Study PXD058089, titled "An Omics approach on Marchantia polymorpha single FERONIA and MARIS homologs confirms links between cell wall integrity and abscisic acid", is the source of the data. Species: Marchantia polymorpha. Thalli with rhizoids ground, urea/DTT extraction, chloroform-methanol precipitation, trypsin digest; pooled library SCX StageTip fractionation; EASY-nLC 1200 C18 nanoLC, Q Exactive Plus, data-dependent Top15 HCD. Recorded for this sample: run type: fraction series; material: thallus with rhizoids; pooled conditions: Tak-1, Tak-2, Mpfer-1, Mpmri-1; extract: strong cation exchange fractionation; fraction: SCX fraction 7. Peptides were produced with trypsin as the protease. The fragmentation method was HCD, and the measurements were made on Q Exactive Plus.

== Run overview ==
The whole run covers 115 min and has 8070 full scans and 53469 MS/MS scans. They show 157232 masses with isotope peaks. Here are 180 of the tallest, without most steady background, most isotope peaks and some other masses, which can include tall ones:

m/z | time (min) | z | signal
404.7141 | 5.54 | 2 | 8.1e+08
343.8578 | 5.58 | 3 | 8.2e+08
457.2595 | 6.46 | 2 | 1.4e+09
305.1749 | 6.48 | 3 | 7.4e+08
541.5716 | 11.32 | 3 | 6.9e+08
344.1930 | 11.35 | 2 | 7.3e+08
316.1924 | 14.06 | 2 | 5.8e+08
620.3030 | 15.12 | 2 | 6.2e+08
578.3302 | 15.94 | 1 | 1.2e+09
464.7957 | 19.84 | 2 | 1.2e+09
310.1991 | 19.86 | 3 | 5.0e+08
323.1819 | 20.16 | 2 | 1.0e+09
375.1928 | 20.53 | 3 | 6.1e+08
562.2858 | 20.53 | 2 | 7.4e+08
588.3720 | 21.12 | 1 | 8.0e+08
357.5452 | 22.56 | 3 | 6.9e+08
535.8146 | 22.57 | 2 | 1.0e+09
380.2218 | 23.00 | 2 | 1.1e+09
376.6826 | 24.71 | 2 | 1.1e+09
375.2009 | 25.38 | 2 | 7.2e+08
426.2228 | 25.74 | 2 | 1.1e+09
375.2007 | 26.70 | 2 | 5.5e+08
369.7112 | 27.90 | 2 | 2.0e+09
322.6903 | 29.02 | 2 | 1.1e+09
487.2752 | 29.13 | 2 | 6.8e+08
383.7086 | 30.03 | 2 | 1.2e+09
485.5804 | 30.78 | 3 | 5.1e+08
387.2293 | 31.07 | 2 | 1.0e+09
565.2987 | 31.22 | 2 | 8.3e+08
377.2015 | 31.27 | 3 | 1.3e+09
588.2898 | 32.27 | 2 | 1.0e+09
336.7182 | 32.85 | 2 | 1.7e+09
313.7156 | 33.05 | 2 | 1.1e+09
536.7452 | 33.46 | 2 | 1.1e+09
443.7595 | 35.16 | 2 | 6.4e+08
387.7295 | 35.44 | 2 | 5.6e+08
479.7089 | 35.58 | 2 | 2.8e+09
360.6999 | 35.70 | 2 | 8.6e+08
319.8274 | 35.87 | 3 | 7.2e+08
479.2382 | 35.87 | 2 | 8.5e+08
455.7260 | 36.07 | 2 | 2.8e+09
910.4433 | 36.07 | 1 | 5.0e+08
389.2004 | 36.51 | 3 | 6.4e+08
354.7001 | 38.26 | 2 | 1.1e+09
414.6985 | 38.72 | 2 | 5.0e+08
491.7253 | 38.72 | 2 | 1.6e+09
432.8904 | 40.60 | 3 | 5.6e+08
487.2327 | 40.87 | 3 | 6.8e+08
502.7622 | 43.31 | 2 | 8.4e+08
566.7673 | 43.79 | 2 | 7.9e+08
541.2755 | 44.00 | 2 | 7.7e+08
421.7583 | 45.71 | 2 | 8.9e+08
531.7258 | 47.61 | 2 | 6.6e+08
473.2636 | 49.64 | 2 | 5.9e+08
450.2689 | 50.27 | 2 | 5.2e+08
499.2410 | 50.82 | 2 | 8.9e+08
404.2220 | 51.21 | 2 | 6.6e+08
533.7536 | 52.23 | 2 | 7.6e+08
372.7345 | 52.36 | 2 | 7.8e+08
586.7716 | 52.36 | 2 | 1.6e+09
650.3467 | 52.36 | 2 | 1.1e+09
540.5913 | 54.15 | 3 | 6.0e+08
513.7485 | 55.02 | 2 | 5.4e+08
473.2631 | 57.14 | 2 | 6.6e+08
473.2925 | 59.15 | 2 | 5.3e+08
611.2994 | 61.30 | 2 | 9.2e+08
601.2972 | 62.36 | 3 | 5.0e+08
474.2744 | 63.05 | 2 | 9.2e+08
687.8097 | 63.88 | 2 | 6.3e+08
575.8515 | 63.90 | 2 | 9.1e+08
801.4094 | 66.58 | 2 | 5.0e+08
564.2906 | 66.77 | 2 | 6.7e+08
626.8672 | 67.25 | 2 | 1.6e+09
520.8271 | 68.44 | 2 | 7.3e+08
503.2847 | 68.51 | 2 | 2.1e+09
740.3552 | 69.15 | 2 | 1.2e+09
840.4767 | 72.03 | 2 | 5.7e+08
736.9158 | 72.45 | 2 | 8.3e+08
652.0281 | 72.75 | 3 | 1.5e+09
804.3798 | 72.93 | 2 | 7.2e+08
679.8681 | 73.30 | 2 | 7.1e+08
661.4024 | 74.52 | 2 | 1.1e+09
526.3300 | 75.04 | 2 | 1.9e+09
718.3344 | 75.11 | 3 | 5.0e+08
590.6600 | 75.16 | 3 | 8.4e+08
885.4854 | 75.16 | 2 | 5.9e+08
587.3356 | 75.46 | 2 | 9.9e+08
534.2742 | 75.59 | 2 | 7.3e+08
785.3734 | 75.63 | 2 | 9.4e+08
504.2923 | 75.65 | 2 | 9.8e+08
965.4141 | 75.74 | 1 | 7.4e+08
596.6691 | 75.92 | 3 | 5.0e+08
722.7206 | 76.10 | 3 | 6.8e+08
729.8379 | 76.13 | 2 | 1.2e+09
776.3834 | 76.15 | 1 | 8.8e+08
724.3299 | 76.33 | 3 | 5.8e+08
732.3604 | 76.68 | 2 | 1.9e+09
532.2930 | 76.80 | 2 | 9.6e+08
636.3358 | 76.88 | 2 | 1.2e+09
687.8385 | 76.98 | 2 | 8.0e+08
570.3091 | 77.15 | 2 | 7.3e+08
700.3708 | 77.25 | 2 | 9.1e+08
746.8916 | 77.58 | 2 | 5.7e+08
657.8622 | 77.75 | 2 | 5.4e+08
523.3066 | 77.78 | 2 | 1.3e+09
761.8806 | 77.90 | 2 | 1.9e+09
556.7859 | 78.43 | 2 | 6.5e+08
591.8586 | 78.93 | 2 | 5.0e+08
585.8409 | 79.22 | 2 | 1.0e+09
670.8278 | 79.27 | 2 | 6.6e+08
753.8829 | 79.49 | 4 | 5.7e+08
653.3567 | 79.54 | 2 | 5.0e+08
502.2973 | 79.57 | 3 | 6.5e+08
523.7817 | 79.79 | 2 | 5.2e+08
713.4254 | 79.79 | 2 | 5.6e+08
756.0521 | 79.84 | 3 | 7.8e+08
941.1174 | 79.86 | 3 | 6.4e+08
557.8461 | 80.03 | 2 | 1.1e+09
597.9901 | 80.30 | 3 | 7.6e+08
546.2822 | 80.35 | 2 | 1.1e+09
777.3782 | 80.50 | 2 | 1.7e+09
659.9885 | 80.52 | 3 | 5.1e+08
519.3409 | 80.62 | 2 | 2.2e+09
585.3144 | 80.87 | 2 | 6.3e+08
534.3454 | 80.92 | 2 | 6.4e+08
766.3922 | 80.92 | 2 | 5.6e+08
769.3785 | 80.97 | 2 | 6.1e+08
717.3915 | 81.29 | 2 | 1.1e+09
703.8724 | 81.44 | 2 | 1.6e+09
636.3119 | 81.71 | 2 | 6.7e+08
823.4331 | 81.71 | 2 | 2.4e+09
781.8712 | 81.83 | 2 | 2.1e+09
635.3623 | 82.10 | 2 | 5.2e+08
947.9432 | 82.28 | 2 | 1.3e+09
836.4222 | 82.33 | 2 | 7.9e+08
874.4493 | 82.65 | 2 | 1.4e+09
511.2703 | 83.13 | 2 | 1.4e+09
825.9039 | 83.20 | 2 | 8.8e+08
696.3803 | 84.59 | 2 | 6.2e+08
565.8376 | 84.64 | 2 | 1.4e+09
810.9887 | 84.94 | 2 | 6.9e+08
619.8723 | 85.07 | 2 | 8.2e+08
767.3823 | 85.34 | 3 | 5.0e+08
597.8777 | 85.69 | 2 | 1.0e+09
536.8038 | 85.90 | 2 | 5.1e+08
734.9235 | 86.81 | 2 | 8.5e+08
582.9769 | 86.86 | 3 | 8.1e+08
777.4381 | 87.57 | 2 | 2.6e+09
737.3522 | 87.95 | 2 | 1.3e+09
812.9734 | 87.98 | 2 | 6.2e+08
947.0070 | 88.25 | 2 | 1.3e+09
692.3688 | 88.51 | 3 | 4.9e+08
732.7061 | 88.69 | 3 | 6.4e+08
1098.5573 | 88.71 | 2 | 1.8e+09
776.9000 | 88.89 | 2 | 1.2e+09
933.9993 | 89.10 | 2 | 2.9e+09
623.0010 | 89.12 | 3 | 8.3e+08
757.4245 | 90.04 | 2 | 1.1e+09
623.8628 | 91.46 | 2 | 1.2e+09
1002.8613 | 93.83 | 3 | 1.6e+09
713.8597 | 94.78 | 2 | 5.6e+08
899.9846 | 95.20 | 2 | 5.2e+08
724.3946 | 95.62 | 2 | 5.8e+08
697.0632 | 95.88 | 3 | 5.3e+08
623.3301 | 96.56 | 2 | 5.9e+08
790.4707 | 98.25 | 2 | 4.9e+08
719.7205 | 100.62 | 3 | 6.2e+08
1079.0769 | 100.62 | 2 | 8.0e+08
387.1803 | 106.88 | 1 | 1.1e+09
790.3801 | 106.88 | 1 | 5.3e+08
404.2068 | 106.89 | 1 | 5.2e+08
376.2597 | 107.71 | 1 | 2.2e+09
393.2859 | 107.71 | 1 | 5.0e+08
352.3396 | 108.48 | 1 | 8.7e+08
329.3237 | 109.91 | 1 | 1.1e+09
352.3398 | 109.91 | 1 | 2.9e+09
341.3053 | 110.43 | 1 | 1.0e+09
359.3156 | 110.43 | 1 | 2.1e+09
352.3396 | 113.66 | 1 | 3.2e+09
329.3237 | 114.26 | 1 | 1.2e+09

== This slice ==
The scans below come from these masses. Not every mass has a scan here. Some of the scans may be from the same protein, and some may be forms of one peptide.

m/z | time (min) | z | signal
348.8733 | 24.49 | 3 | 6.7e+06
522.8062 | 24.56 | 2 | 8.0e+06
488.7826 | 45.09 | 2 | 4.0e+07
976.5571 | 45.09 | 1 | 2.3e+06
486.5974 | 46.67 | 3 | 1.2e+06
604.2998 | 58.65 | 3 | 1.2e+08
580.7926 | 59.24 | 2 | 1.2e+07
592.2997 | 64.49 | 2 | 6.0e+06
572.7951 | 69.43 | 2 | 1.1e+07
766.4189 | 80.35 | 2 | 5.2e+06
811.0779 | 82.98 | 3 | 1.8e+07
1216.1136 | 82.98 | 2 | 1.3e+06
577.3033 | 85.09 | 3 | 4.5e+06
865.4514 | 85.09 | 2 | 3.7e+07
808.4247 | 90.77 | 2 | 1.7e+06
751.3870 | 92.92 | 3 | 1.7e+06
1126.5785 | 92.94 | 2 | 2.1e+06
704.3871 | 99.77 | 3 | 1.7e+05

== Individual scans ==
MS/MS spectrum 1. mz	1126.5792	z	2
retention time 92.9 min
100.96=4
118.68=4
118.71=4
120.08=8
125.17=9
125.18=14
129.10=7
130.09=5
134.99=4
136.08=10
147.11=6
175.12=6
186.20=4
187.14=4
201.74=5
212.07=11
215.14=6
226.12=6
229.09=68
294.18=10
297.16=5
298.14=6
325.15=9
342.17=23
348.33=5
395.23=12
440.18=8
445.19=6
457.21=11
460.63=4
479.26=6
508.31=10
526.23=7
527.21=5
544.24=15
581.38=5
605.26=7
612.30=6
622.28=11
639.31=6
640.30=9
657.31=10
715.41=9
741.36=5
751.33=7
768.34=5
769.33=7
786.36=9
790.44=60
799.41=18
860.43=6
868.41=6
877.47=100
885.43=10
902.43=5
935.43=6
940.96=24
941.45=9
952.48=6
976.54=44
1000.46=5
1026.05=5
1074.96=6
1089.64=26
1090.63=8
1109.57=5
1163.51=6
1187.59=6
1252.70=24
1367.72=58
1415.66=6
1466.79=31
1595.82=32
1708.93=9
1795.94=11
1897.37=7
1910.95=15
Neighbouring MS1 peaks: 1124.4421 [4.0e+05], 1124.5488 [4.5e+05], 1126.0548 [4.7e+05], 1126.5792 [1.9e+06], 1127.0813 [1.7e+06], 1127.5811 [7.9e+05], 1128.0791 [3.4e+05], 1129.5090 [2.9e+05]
Interpreted peaks:
F immonium: 120.08
y1-H2O: 129.10
y1-NH3: 130.09
Y immonium: 136.08
y1: 147.11
internal LT-CO: 187.14
b2-NH3: 212.07
internal LT: 215.14
b2: 229.09
y2: 294.18
b3-NH3: 325.15
b3: 342.17
y3: 395.23
b4-NH3: 440.18
internal DSLE: 445.19
b4: 457.21
y4: 508.31
b5-H2O: 526.23
b5-NH3: 527.21
b5: 544.24
b6-H2O: 639.31
b6-NH3: 640.30
b6: 657.31
b7-H2O: 768.34
b7-NH3: 769.33
b7: 786.36
y7: 790.44
b8-NH3: 868.41
y8: 877.47
b8: 885.43
y9: 976.54
b9: 1000.46
y10: 1089.64
b10: 1163.51
y11: 1252.70
y12: 1367.72
y13: 1466.79
y14: 1595.82
y15: 1708.93
y16: 1795.94
y17: 1910.95
ID: NNIDSLEVDYLVSPNALTFK, probability 99%
From: NAD-dependent epimerase/dehydratase domain-containing protein (AXG93_392s1180, A0A176WRN6)

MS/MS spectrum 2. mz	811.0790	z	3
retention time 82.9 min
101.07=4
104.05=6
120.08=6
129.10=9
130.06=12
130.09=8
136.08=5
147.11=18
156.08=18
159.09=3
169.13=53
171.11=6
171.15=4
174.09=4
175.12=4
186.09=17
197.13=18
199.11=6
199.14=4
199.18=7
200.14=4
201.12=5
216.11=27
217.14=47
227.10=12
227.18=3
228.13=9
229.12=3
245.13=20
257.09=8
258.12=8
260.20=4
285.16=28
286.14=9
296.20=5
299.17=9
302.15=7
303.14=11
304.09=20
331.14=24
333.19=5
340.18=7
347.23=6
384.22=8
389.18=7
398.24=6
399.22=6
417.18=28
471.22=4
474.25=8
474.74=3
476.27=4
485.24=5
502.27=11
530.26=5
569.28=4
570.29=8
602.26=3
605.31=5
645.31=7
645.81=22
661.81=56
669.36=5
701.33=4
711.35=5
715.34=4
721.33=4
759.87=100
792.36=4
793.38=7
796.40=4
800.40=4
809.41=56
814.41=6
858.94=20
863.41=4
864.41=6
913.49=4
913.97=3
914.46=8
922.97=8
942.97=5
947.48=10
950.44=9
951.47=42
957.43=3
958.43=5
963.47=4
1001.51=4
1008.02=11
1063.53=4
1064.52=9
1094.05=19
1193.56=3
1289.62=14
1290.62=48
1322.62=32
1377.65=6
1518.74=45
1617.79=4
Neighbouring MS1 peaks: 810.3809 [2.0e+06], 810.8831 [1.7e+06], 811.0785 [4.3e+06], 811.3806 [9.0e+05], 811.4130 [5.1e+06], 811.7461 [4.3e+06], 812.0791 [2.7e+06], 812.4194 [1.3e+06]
Interpreted peaks:
Q immonium: 101.07
M immonium: 104.05
y1-H2O: 129.10
y1-NH3: 130.09
Y immonium: 136.08
y1: 147.11
internal VP-CO: 169.13
internal LG: 171.11
internal VV-CO: 171.15
internal GQ: 186.09
internal VP: 197.13
internal VV: 199.14
internal QV-CO: 200.14
internal SI: 201.12
a2: 217.14
internal QV: 228.13
internal DL: 229.12
b2: 245.13
y2: 260.20
internal GQV: 285.16
internal GDL: 286.14
internal VVP: 296.20
internal LGQ: 299.17
b3: 302.15
internal MGD: 304.09
y3: 347.23
internal GQVV: 384.22
a4: 389.18
internal LGQV: 398.24
b4: 417.18
y4: 476.27
a5: 502.27
b5: 530.26
b6-H2O: 569.28
y5: 605.31
y11^2+: 661.81
y12^2+: 711.35
b7: 715.34
y13^2+: 759.87
b8-H2O: 796.40
y14-H2O^2+: 800.40
y14^2+: 809.41
b8: 814.41
y15^2+: 858.94
b9: 913.49
y16-NH3^2+: 914.46
y16^2+: 922.97
y17-NH3^2+: 942.97
y8: 947.48
y17^2+: 951.47
y18^2+: 1008.02
y20^2+: 1094.05
y11: 1322.62
y13: 1518.74
y14: 1617.79
ID: LMGDLGQVVPVPYDARDEESIK, probability 99%
From: NAD-dependent epimerase/dehydratase domain-containing protein (AXG93_392s1180, A0A176WRN6)

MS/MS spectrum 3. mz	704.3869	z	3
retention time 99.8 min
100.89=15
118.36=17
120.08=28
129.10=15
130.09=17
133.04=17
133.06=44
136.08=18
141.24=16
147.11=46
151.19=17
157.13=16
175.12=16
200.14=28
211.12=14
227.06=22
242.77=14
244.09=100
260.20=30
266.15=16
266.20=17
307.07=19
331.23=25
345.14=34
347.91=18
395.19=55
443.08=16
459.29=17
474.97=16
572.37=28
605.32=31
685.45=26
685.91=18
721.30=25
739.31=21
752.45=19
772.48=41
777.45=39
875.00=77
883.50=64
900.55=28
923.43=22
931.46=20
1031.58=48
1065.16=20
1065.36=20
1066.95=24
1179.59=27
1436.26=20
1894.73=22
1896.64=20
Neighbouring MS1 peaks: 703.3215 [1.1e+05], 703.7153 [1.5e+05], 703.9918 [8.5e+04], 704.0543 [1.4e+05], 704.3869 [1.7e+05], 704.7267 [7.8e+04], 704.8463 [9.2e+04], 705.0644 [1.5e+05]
Interpreted peaks:
y1-H2O: 129.10
y1-NH3: 130.09
y1: 147.11
b2-NH3: 227.06
b2: 244.09
y2: 260.20
internal PPA: 266.15
y3: 331.23
b3: 345.14
internal PPAE: 395.19
y4: 459.29
y5: 572.37
y6: 685.45
y12^2+: 685.91
b7-H2O: 721.30
y7: 772.48
y8: 900.55
y9: 1031.58
ID: DQTPPAEP[+15.9949]LIMQSLLQALK selected as M+2, probability 45%; else DQTPPAEPLIM[+15.9949]QSLLQALK selected as M+2, probability 40%; else something else, probability 15%
The site of the modification is ambiguous.
From: DUF7148 domain-containing protein (AXG93_2423s1330, A0A176VNR8)

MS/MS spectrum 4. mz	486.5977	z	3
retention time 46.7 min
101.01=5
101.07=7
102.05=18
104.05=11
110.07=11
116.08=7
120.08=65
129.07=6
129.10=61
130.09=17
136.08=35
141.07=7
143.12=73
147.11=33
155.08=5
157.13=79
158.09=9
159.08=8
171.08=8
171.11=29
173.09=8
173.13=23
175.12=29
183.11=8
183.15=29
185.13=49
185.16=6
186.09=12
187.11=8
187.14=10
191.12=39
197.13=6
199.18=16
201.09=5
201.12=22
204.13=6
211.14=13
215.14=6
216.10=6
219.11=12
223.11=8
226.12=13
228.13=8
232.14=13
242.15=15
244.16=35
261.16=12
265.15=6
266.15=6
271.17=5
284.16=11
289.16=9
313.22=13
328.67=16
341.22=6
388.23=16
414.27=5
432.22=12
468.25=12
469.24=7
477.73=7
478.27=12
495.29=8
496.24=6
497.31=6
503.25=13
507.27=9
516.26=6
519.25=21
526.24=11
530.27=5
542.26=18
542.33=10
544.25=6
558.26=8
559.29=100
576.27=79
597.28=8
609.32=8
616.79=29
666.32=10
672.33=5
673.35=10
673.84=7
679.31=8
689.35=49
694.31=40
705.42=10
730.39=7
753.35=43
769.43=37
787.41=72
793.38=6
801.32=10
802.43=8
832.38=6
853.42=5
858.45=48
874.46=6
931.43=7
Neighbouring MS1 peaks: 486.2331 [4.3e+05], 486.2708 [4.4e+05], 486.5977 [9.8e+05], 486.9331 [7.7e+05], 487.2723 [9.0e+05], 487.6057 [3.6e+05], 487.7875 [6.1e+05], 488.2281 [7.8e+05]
Interpreted peaks:
M immonium: 104.05
y1-H2O: 129.10
y1-NH3: 130.09
y1: 147.11
y2: 261.16
internal PSV-H2O: 266.15
internal PSV: 284.16
b6^2+: 328.67
y4: 432.22
b5-CH4SO: 495.29
y5: 519.25
b5-NH3: 542.26
y6-H2O: 558.26
b5: 559.29
y6: 576.27
y7-NH3: 672.33
y7: 689.35
b7-CH4SO: 705.42
b7: 769.43
y8: 802.43
ID: KM[+15.9949]PSVPIIGSGNNK, probability 99%
From: NAD-dependent epimerase/dehydratase domain-containing protein (AXG93_392s1180, A0A176WRN6)

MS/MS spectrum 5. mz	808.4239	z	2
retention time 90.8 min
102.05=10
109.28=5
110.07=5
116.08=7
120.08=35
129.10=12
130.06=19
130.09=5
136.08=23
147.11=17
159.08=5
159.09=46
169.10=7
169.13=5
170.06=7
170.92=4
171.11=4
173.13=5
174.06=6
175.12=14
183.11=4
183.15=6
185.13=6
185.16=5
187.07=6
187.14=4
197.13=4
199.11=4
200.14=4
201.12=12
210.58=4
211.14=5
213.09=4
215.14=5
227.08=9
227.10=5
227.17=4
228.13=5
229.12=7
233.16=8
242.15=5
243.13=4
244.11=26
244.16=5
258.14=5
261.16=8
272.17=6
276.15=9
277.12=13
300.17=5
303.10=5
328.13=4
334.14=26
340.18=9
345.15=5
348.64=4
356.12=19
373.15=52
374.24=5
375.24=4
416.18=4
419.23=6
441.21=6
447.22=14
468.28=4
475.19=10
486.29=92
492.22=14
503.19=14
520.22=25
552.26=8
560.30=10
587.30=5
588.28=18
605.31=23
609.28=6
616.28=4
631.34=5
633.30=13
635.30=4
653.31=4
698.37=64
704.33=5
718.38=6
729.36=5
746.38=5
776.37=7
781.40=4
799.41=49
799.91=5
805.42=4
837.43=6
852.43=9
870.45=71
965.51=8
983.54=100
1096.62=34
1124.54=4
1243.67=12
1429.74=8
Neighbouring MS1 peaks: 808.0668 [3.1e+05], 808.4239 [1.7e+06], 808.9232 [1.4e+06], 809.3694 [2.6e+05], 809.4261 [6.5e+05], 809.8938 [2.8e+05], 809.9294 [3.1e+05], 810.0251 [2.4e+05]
Interpreted peaks:
E immonium: 102.05
F immonium: 120.08
y1-H2O: 129.10
y1-NH3: 130.09
y1: 147.11
W immonium: 159.09
internal TP-CO: 171.11
internal PL-CO: 183.15
internal LA: 185.13
internal GE: 187.07
internal TP: 199.11
internal PL: 211.14
internal PD: 213.09
internal LE-CO: 215.14
internal IL: 227.17
internal FI-CO: 233.16
internal LE: 243.13
b2: 244.11
y2-H2O: 258.14
internal FI: 261.16
y2: 276.15
internal EF: 277.12
internal GEF: 334.14
internal PLE: 340.18
a3: 345.15
b3: 373.15
internal FIL: 374.24
internal GEFI: 447.22
y4-H2O: 468.28
y4: 486.29
a4: 492.22
b4: 520.22
internal PDPLE: 552.26
a5: 605.31
b5: 633.30
y6: 698.37
b6: 746.38
y7-H2O: 781.40
y7: 799.41
precursor-NH3^2+: 799.91
y8: 870.45
y9: 983.54
y10: 1096.62
y13: 1429.74
ID: WGEFILATPDPLEK, probability 99%
From: Uncharacterized protein (Mp_7g12790, A0AAF6BYX3)

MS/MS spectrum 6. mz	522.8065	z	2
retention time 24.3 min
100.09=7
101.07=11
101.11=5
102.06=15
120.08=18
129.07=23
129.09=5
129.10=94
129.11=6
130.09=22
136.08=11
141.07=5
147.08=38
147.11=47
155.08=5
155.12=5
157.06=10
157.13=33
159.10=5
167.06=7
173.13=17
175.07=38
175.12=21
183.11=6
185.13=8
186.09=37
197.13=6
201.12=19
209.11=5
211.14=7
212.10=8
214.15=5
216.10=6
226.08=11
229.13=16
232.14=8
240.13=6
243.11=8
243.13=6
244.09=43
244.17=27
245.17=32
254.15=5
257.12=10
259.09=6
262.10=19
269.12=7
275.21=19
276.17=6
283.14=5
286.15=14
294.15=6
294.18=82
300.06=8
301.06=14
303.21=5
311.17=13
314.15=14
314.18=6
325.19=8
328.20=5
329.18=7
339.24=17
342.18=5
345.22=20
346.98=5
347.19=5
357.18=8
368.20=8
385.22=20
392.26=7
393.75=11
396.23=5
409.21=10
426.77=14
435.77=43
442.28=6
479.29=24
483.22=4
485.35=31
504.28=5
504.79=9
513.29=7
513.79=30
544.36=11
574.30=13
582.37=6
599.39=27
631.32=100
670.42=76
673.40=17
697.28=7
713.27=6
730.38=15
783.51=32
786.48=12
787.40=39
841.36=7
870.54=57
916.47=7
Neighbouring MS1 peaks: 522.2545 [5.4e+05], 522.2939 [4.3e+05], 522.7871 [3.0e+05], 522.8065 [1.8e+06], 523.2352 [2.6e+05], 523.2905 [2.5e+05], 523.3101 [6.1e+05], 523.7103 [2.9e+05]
Interpreted peaks:
K immonium: 101.11
y1-H2O: 129.10
y1-NH3: 130.09
a2: 147.08
y1: 147.11
b2-H2O: 157.06
b2: 175.07
b3-H2O: 244.09
b3: 262.10
y2: 275.21
internal ANP: 283.14
internal NPI: 325.19
internal PIK: 339.24
b4-H2O: 357.18
y7^2+: 392.26
internal LANP: 396.23
y8-H2O^2+: 426.77
y8^2+: 435.77
y9^2+: 479.29
y4: 485.35
y5-NH3: 582.37
y5: 599.39
y6: 670.42
y7: 783.51
y8: 870.54
ID: SSSLANPIKK, probability 99%
From: NAD-dependent epimerase/dehydratase domain-containing protein (AXG93_392s1180, A0A176WRN6)

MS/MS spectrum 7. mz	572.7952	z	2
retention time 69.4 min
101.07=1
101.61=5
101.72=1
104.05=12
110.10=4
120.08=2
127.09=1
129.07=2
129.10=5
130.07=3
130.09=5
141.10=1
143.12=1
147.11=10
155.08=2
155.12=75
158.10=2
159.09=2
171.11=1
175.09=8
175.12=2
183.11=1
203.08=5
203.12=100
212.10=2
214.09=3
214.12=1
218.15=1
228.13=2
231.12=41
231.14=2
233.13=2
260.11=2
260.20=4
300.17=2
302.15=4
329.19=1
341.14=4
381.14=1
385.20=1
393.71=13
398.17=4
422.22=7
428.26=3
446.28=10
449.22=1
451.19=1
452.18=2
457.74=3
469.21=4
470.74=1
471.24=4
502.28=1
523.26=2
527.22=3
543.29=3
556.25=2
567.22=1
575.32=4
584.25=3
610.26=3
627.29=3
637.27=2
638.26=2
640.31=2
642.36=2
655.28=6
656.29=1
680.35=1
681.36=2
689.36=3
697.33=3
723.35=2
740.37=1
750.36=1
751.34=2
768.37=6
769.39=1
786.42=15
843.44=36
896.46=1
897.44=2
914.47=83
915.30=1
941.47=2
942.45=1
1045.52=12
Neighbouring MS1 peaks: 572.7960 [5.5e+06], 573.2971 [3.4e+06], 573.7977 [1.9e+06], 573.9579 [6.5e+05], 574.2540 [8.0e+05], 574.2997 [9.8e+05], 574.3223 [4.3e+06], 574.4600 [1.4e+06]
Interpreted peaks:
internal AG-CO: 101.07
M immonium: 104.05
internal GP-CO: 127.09
internal AG: 129.07
y1-H2O: 129.10
y1-NH3: 130.09
y1: 147.11
internal GP: 155.08
W immonium: 159.09
internal MA-CO: 175.09
internal MA: 203.08
a2: 203.12
internal PN: 212.10
b2: 231.12
internal MAG: 260.11
y2: 260.20
internal WL: 300.17
b3: 302.15
internal PNE: 341.14
y6-NH3^2+: 385.20
y6^2+: 393.71
internal GPNE: 398.17
y7^2+: 422.22
y3: 446.28
y8^2+: 457.74
y9^2+: 523.26
internal PNEW: 527.22
y4: 575.32
internal PNEWL: 640.31
y5: 689.36
y6-NH3: 769.39
y6: 786.42
y7: 843.44
y8-H2O: 896.46
y8-NH3: 897.44
y8: 914.47
y9: 1045.52
ID: VMAGPNEWLK, probability 99%
From: NAD-dependent epimerase/dehydratase domain-containing protein (AXG93_392s1180, A0A176WRN6)

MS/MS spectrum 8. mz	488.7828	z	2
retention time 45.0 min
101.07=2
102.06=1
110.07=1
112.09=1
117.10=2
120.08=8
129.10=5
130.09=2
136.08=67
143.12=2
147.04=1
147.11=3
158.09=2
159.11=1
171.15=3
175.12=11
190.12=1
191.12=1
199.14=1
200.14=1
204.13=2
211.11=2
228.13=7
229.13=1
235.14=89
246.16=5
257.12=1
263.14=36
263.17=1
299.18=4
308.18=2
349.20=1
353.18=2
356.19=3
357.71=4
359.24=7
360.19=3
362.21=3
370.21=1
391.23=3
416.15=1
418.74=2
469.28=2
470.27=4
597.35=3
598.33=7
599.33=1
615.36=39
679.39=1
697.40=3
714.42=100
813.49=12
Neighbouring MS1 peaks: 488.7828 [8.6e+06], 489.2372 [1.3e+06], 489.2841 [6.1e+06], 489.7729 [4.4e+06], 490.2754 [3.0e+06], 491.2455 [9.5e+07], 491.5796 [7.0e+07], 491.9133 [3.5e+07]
Interpreted peaks:
Q immonium: 101.07
R-NH3 immonium: 112.09
Y immonium: 136.08
y1-NH3: 158.09
internal VV-CO: 171.15
y1: 175.12
internal VV: 199.14
internal VQ-CO: 200.14
internal VQ: 228.13
y2-NH3: 229.13
a2: 235.14
y2: 246.16
internal QQ: 257.12
b2: 263.14
y5^2+: 308.18
y6-NH3^2+: 349.20
internal VQQ: 356.19
y6^2+: 357.71
y3: 359.24
b3: 362.21
internal QQL: 370.21
y4-NH3: 470.27
y5-NH3: 598.33
y5: 615.36
y6-NH3: 697.40
y6: 714.42
y7: 813.49
ID: YVVQQLAR, probability 99%
From: NAD-dependent epimerase/dehydratase domain-containing protein (AXG93_392s1180, A0A176WRN6)

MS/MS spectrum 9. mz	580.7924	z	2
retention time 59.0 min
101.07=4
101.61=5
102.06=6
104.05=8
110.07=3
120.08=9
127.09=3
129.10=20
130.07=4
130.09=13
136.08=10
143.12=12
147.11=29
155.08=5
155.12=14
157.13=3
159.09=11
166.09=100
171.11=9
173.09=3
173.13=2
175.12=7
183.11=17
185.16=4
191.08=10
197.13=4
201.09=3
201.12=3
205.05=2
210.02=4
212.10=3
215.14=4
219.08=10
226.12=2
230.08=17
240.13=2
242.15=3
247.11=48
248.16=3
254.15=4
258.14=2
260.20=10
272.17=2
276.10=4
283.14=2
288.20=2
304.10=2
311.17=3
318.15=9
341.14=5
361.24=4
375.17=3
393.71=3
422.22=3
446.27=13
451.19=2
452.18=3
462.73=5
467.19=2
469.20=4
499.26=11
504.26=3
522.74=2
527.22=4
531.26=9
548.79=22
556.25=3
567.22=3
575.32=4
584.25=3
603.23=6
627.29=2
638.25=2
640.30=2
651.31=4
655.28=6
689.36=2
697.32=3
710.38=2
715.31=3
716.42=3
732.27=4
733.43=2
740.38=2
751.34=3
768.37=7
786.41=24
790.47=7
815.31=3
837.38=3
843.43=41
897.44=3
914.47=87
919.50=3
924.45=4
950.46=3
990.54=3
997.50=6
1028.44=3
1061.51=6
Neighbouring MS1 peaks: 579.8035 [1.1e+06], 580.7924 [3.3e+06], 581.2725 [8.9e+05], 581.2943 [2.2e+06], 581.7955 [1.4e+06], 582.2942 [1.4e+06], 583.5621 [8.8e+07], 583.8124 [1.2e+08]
Compared with scan 7, this peptide measures about 15.99 Da heavier. Recurring here: that scan's y3, y4, y5, y6, y6^2+, y7, y7^2+ and y8. Shifted by that mass, divided by the ion's charge: that scan's b2 to 247.11, b3 to 318.15, y9 to 1061.51, y9^2+ to 531.26.
Interpreted peaks:
E immonium: 102.06
M immonium: 104.05
internal GP-CO: 127.09
y1-H2O: 129.10
y1-NH3: 130.09
y1: 147.11
internal GP: 155.08
W immonium: 159.09
b2-CH4SO: 183.11
internal M[+15.9949]A-CO: 191.08
internal PN: 212.10
internal M[+15.9949]A: 219.08
internal AGP: 226.12
b2: 247.11
b3-CH4SO: 254.15
y2: 260.20
internal M[+15.9949]AG: 276.10
b4-CH4SO: 311.17
b3: 318.15
internal PNE: 341.14
b4: 375.17
y6^2+: 393.71
y7^2+: 422.22
y3: 446.27
y9-CH4SO^2+: 499.26
y9-NH3^2+: 522.74
internal PNEW: 527.22
y9^2+: 531.26
precursor-CH4SO^2+: 548.79
y4: 575.32
internal PNEWL: 640.30
b7-CH4SO: 651.31
y5: 689.36
b7: 715.31
y6: 786.41
b8-CH4SO: 837.38
y7: 843.43
y8-NH3: 897.44
y8: 914.47
y9-CH4SO: 997.50
y9: 1061.51
ID: VM[+15.9949]AGPNEWLK, probability 99%
From: NAD-dependent epimerase/dehydratase domain-containing protein (AXG93_392s1180, A0A176WRN6)

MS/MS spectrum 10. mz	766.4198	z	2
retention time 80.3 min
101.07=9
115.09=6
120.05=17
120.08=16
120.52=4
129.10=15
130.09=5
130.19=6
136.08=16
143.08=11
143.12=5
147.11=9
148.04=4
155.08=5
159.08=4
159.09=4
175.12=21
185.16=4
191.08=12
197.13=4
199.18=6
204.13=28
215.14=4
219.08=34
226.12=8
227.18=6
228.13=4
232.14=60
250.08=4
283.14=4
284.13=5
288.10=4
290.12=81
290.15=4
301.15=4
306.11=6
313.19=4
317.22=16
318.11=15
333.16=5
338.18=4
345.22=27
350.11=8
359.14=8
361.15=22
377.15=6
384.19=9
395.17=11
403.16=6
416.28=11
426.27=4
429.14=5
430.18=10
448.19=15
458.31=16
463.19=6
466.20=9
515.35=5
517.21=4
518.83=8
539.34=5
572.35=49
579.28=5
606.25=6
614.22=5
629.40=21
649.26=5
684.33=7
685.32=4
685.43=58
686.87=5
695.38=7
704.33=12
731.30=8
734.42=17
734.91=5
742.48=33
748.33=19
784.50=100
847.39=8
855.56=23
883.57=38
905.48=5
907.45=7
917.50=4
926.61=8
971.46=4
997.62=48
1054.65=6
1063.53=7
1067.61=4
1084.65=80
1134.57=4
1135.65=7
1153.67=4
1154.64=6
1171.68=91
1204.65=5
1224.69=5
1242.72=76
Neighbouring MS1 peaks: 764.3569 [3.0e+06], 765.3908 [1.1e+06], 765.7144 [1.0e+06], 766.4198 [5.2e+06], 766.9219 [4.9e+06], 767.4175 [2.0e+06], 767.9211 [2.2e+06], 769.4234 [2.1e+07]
Interpreted peaks:
a2: 115.09
b2: 143.08
internal AS: 159.08
y1: 175.12
internal AM[+15.9949]-CO: 191.08
internal LI-CO: 199.18
internal AM[+15.9949]: 219.08
b3-CH4SO: 226.12
internal LI: 227.18
internal IN: 228.13
y2: 232.14
internal SNV-H2O: 283.14
internal M[+15.9949]AS-H2O: 288.10
b3: 290.12
internal SNV: 301.15
internal M[+15.9949]AS: 306.11
internal NVV: 313.19
a4: 333.16
y3: 345.22
b4: 361.15
internal AM[+15.9949]AS: 377.15
b5-CH4SO: 384.19
internal NVVI: 426.27
b5-H2O: 430.18
b5: 448.19
y4: 458.31
b6-H2O: 517.21
y5: 572.35
b7: 649.26
b8-CH4SO: 684.33
y6: 685.43
y13-NH3^2+: 686.87
y13^2+: 695.38
b8-NH3: 731.30
precursor-CH4SO^2+: 734.42
b8: 748.33
y7: 784.50
b9: 847.39
y8: 883.57
y9: 997.62
y10-NH3: 1067.61
y10: 1084.65
y11-H2O: 1153.67
y11-NH3: 1154.64
y11: 1171.68
y12: 1242.72
ID: AAM[+15.9949]ASSNVVINLIGR, probability 99%
From: NAD-dependent epimerase/dehydratase domain-containing protein (AXG93_392s1180, A0A176WRN6)

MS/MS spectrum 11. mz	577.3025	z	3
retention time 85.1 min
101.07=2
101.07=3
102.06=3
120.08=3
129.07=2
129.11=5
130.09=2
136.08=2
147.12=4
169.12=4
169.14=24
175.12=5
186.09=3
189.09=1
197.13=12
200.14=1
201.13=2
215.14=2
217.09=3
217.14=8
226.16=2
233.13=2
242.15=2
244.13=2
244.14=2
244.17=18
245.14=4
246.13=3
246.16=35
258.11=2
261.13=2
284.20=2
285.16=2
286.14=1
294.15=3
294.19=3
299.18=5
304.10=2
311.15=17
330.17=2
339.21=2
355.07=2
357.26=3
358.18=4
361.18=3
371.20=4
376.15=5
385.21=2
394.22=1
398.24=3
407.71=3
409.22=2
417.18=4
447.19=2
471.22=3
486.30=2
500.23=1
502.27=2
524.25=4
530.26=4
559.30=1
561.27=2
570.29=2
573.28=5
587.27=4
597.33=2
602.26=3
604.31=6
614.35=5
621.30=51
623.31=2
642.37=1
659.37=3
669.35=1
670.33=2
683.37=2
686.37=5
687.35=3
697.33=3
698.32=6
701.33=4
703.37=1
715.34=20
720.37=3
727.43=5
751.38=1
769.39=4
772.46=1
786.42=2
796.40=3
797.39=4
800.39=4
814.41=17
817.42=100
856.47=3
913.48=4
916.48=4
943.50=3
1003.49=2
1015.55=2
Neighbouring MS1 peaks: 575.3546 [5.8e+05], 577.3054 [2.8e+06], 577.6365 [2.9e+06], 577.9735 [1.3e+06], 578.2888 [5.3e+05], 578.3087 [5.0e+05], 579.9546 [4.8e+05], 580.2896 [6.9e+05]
Relative to scan 2, this peptide measures about 701.33 Da lighter. The peaks in common include that scan's b4, b5, b7, b8 and b9. Moved by the same mass, divided by the ion's charge: scan 2's y11 to 621.30 (y5 here), y11^2+ to 311.15 (y5^2+ here), y13 to 817.42 (y7 here), y13^2+ to 409.22 (y7^2+ here), y14 to 916.48 (y8 here).
Interpreted peaks:
y5^2+: 311.15
y3: 361.18
internal PYD: 376.15
internal LGQV: 398.24
y7^2+: 409.22
b4: 417.18
y4: 524.25
b5: 530.26
y5: 621.30
b7-H2O: 697.33
b7-NH3: 698.32
b7: 715.34
y6: 720.37
a8: 786.42
b8-H2O: 796.40
b8-NH3: 797.39
y7-NH3: 800.39
b8: 814.41
y7: 817.42
b9: 913.48
y8: 916.48
y9: 1015.55
ID: LMGDLGQVVPVPYDAR, probability 99%
From: NAD-dependent epimerase/dehydratase domain-containing protein (AXG93_392s1180, A0A176WRN6)

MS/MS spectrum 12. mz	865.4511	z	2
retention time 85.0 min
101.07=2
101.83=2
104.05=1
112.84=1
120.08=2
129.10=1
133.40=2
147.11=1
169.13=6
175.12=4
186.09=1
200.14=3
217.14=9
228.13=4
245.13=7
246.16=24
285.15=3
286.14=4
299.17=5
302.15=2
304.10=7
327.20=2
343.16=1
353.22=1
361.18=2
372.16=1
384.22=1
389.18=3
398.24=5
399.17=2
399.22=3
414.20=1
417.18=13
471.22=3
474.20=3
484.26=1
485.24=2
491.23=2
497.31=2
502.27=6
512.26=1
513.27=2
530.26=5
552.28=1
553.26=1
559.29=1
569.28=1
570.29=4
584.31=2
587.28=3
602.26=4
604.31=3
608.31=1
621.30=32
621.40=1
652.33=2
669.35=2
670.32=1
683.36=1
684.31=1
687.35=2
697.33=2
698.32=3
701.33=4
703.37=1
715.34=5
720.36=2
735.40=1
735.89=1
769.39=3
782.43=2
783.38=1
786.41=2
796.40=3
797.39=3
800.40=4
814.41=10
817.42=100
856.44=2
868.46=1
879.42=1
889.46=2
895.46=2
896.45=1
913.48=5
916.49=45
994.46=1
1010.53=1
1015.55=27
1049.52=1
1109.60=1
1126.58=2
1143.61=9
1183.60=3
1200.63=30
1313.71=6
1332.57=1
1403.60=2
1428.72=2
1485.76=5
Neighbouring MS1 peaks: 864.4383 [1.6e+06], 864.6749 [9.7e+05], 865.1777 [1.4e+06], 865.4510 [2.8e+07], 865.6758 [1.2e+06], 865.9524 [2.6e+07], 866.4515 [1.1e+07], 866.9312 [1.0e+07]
Same neutral mass as scan 11, at another charge and at about the same time. Recurring here: scan 11's b8, b9, y3, y5, y6, y7, y8 and y9.
Interpreted peaks:
Q immonium: 101.07
M immonium: 104.05
y1: 175.12
internal GQ: 186.09
internal QV-CO: 200.14
a2: 217.14
internal QV: 228.13
b2: 245.13
y2: 246.16
internal GQV: 285.15
internal GDL: 286.14
internal LGQ: 299.17
b3: 302.15
internal MGD: 304.10
internal QVV: 327.20
internal GDLG: 343.16
y3: 361.18
internal GQVV: 384.22
a4: 389.18
internal LGQV: 398.24
b4-H2O: 399.17
internal DLGQ: 414.20
b4: 417.18
a5: 502.27
b5-H2O: 512.26
b5: 530.26
a6: 559.29
b6-H2O: 569.28
b6: 587.28
y5: 621.30
a7: 687.35
b7-H2O: 697.33
b7-NH3: 698.32
b7: 715.34
y6: 720.36
a8: 786.41
b8-H2O: 796.40
b8-NH3: 797.39
y7-NH3: 800.40
b8: 814.41
y7: 817.42
precursor-H2O^2+: 856.44
b9-H2O: 895.46
b9-NH3: 896.45
b9: 913.48
y8: 916.49
b10: 1010.53
y9: 1015.55
b11: 1109.60
y10-NH3: 1126.58
y10: 1143.61
y11-NH3: 1183.60
y11: 1200.63
y12: 1313.71
y14: 1485.76
ID: LMGDLGQVVPVPYDAR, probability 99%
From: NAD-dependent epimerase/dehydratase domain-containing protein (AXG93_392s1180, A0A176WRN6)

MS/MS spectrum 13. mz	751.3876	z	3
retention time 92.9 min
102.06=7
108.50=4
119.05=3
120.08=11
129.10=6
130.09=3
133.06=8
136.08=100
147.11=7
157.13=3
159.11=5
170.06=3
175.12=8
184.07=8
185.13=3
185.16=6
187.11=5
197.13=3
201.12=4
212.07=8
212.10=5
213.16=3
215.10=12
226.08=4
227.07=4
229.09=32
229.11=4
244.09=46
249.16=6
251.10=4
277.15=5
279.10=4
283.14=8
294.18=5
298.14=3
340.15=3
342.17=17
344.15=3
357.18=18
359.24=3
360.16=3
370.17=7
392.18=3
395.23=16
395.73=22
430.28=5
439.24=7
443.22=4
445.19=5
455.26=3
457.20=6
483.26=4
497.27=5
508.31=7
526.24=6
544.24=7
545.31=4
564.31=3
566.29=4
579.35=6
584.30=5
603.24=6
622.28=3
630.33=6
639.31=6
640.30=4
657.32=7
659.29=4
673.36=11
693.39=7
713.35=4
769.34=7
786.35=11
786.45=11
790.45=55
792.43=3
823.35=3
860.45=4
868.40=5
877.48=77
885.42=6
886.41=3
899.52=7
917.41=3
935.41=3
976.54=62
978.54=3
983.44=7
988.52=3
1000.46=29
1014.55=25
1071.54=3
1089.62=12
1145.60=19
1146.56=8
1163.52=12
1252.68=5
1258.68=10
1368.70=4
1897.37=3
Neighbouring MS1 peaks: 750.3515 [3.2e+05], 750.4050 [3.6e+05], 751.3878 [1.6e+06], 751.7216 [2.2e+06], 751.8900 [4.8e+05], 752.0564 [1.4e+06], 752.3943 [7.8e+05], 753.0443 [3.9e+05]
The same neutral mass as scan 1, in a different charge state and at about the same time. Recurring here: scan 1's y2, y3, y4, y7, y8, y9, y10 and y11.
Interpreted peaks:
E immonium: 102.06
F immonium: 120.08
y1-H2O: 129.10
y1-NH3: 130.09
Y immonium: 136.08
y1: 147.11
internal AL-CO: 157.13
internal VS-CO: 159.11
internal AL: 185.13
internal LV-CO: 185.16
internal VS: 187.11
internal SL: 201.12
b2-NH3: 212.07
internal PN: 212.10
internal LV: 213.16
internal VD: 215.10
b2: 229.09
internal DY-CO: 251.10
y2-NH3: 277.15
internal DY: 279.10
internal PNA: 283.14
y2: 294.18
b3: 342.17
internal EVD: 344.15
internal SPNA: 370.17
y3: 395.23
y7^2+: 395.73
y8^2+: 439.24
internal DSLE: 445.19
b4: 457.20
y4: 508.31
y5: 579.35
b6-H2O: 639.31
b6-NH3: 640.30
b6: 657.32
y6: 693.39
b7-NH3: 769.34
y7: 790.45
y8-NH3: 860.45
b8-NH3: 868.40
y8: 877.48
b8: 885.42
y9: 976.54
b9-NH3: 983.44
b9: 1000.46
y10: 1089.62
b10: 1163.52
y11: 1252.68
ID: NNIDSLEVDYLVSPNALTFK, probability 99%
From: NAD-dependent epimerase/dehydratase domain-containing protein (AXG93_392s1180, A0A176WRN6)

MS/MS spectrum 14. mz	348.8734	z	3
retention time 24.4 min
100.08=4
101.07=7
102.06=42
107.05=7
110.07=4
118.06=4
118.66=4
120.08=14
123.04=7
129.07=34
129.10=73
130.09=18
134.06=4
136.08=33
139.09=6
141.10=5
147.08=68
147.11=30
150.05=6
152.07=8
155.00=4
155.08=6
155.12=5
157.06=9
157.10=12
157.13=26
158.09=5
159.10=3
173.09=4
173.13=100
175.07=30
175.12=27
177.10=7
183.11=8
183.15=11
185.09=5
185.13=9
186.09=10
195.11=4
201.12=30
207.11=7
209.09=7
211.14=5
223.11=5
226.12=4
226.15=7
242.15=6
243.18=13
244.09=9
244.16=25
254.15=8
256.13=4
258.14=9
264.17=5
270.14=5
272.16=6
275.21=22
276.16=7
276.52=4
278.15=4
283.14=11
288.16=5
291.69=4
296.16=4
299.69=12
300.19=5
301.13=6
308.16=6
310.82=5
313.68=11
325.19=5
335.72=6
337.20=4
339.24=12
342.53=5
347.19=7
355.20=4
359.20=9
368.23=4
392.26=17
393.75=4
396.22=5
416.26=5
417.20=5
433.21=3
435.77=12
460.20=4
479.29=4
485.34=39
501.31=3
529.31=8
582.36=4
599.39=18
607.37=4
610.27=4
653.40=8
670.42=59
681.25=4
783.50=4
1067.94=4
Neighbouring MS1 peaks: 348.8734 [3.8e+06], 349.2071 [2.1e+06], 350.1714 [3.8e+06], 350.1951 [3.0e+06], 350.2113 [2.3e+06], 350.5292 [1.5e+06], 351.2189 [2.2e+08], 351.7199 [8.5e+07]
Same neutral mass as scan 6, in a different charge state and at about the same time. Shared peaks include scan 6's y2, y4, y5, y6, y7, y7^2+, y8^2+ and y9^2+.
Interpreted peaks:
y1-H2O: 129.10
y1-NH3: 130.09
a2: 147.08
y1: 147.11
b2-H2O: 157.06
b2: 175.07
y4^2+: 243.18
b3-H2O: 244.09
internal SLA-H2O: 254.15
internal SLA: 272.16
y2: 275.21
internal ANP: 283.14
y5-NH3^2+: 291.69
y5^2+: 300.19
internal NPI: 325.19
y6^2+: 335.72
internal PIK: 339.24
y7^2+: 392.26
internal LANP: 396.22
y8^2+: 435.77
y9^2+: 479.29
y4: 485.34
y5-NH3: 582.36
y5: 599.39
y6-NH3: 653.40
y6: 670.42
y7: 783.50
ID: SSSLANPIKK, probability 99%
From: NAD-dependent epimerase/dehydratase domain-containing protein (AXG93_392s1180, A0A176WRN6)

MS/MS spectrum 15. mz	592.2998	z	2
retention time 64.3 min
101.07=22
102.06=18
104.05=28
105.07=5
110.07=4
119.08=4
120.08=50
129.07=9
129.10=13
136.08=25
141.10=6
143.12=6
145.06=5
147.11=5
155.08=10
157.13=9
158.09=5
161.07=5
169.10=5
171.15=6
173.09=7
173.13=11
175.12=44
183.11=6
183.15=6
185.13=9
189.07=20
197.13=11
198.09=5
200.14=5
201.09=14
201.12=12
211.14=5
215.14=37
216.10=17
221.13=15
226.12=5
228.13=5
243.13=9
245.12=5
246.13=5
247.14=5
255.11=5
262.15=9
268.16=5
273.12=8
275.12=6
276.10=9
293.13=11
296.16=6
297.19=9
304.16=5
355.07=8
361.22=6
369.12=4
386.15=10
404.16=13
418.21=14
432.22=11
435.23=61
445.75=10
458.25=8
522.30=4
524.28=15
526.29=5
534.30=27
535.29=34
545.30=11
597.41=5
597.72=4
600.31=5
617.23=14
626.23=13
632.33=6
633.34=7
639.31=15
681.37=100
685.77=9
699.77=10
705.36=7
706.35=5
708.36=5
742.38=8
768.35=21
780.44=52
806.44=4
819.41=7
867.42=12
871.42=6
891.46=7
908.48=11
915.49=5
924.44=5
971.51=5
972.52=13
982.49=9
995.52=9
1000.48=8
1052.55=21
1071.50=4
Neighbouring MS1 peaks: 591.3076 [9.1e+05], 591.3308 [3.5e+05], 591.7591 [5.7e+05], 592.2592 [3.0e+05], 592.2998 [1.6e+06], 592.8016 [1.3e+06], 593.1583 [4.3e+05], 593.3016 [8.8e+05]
Interpreted peaks:
Q immonium: 101.07
M immonium: 104.05
F immonium: 120.08
Y immonium: 136.08
internal GS: 145.06
y1-NH3: 158.09
a2: 161.07
y1: 175.12
b2: 189.07
internal VP: 197.13
internal SQ-H2O: 198.09
internal QV-CO: 200.14
internal SQ: 216.10
internal QV: 228.13
internal VF: 247.14
internal GSQ-H2O: 255.11
internal GSQ: 273.12
b3: 276.10
b4-H2O: 386.15
b4: 404.16
y3-NH3: 418.21
y3: 435.23
y4: 534.30
y5: 681.37
y6: 780.44
y7-NH3: 891.46
y8: 995.52
y9: 1052.55
ID: MGSQVFVPYR, probability 99%
From: NAD-dependent epimerase/dehydratase domain-containing protein (AXG93_392s1180, A0A176WRN6)

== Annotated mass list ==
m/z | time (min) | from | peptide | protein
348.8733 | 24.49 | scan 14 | SSSLANPIKK | NAD-dependent epimerase/dehydratase domain-containing protein (A0A176WRN6)
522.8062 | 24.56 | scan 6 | SSSLANPIKK | NAD-dependent epimerase/dehydratase domain-containing protein (A0A176WRN6)
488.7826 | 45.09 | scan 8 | YVVQQLAR | NAD-dependent epimerase/dehydratase domain-containing protein (A0A176WRN6)
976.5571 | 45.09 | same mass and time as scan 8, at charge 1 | YVVQQLAR | NAD-dependent epimerase/dehydratase domain-containing protein (A0A176WRN6)
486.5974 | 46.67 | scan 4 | KM[+15.9949]PSVPIIGSGNNK | NAD-dependent epimerase/dehydratase domain-containing protein (A0A176WRN6)
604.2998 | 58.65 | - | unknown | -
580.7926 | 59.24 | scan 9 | VM[+15.9949]AGPNEWLK | NAD-dependent epimerase/dehydratase domain-containing protein (A0A176WRN6)
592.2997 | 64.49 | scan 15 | MGSQVFVPYR | NAD-dependent epimerase/dehydratase domain-containing protein (A0A176WRN6)
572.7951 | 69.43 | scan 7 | VMAGPNEWLK | NAD-dependent epimerase/dehydratase domain-containing protein (A0A176WRN6)
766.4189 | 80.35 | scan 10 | AAM[+15.9949]ASSNVVINLIGR | NAD-dependent epimerase/dehydratase domain-containing protein (A0A176WRN6)
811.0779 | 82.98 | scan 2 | LMGDLGQVVPVPYDARDEESIK | NAD-dependent epimerase/dehydratase domain-containing protein (A0A176WRN6)
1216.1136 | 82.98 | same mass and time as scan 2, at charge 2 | LMGDLGQVVPVPYDARDEESIK | NAD-dependent epimerase/dehydratase domain-containing protein (A0A176WRN6)
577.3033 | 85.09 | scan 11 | LMGDLGQVVPVPYDAR | NAD-dependent epimerase/dehydratase domain-containing protein (A0A176WRN6)
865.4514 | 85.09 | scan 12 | LMGDLGQVVPVPYDAR | NAD-dependent epimerase/dehydratase domain-containing protein (A0A176WRN6)
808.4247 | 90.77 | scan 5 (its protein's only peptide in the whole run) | WGEFILATPDPLEK | Uncharacterized protein (A0AAF6BYX3) (rests on one peptide)
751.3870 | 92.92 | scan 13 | NNIDSLEVDYLVSPNALTFK | NAD-dependent epimerase/dehydratase domain-containing protein (A0A176WRN6)
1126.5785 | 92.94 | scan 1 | NNIDSLEVDYLVSPNALTFK | NAD-dependent epimerase/dehydratase domain-containing protein (A0A176WRN6)
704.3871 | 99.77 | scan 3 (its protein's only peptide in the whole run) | DQTPPAEP[+15.9949]LIMQSLLQALK selected as M+2 (site uncertain) | DUF7148 domain-containing protein (A0A176VNR8) (rests on one peptide)

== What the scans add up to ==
- Scans 1, 2, 4, 6, 7, 8, 9, 10, 11, 12, 13, 14 and 15: 9 peptides of NAD-dependent epimerase/dehydratase domain-containing protein (AXG93_392s1180, A0A176WRN6). These scans cover residues 41-50, 75-92, 103-139, 231-244, 309-318 and 333-352 of its 392 residues.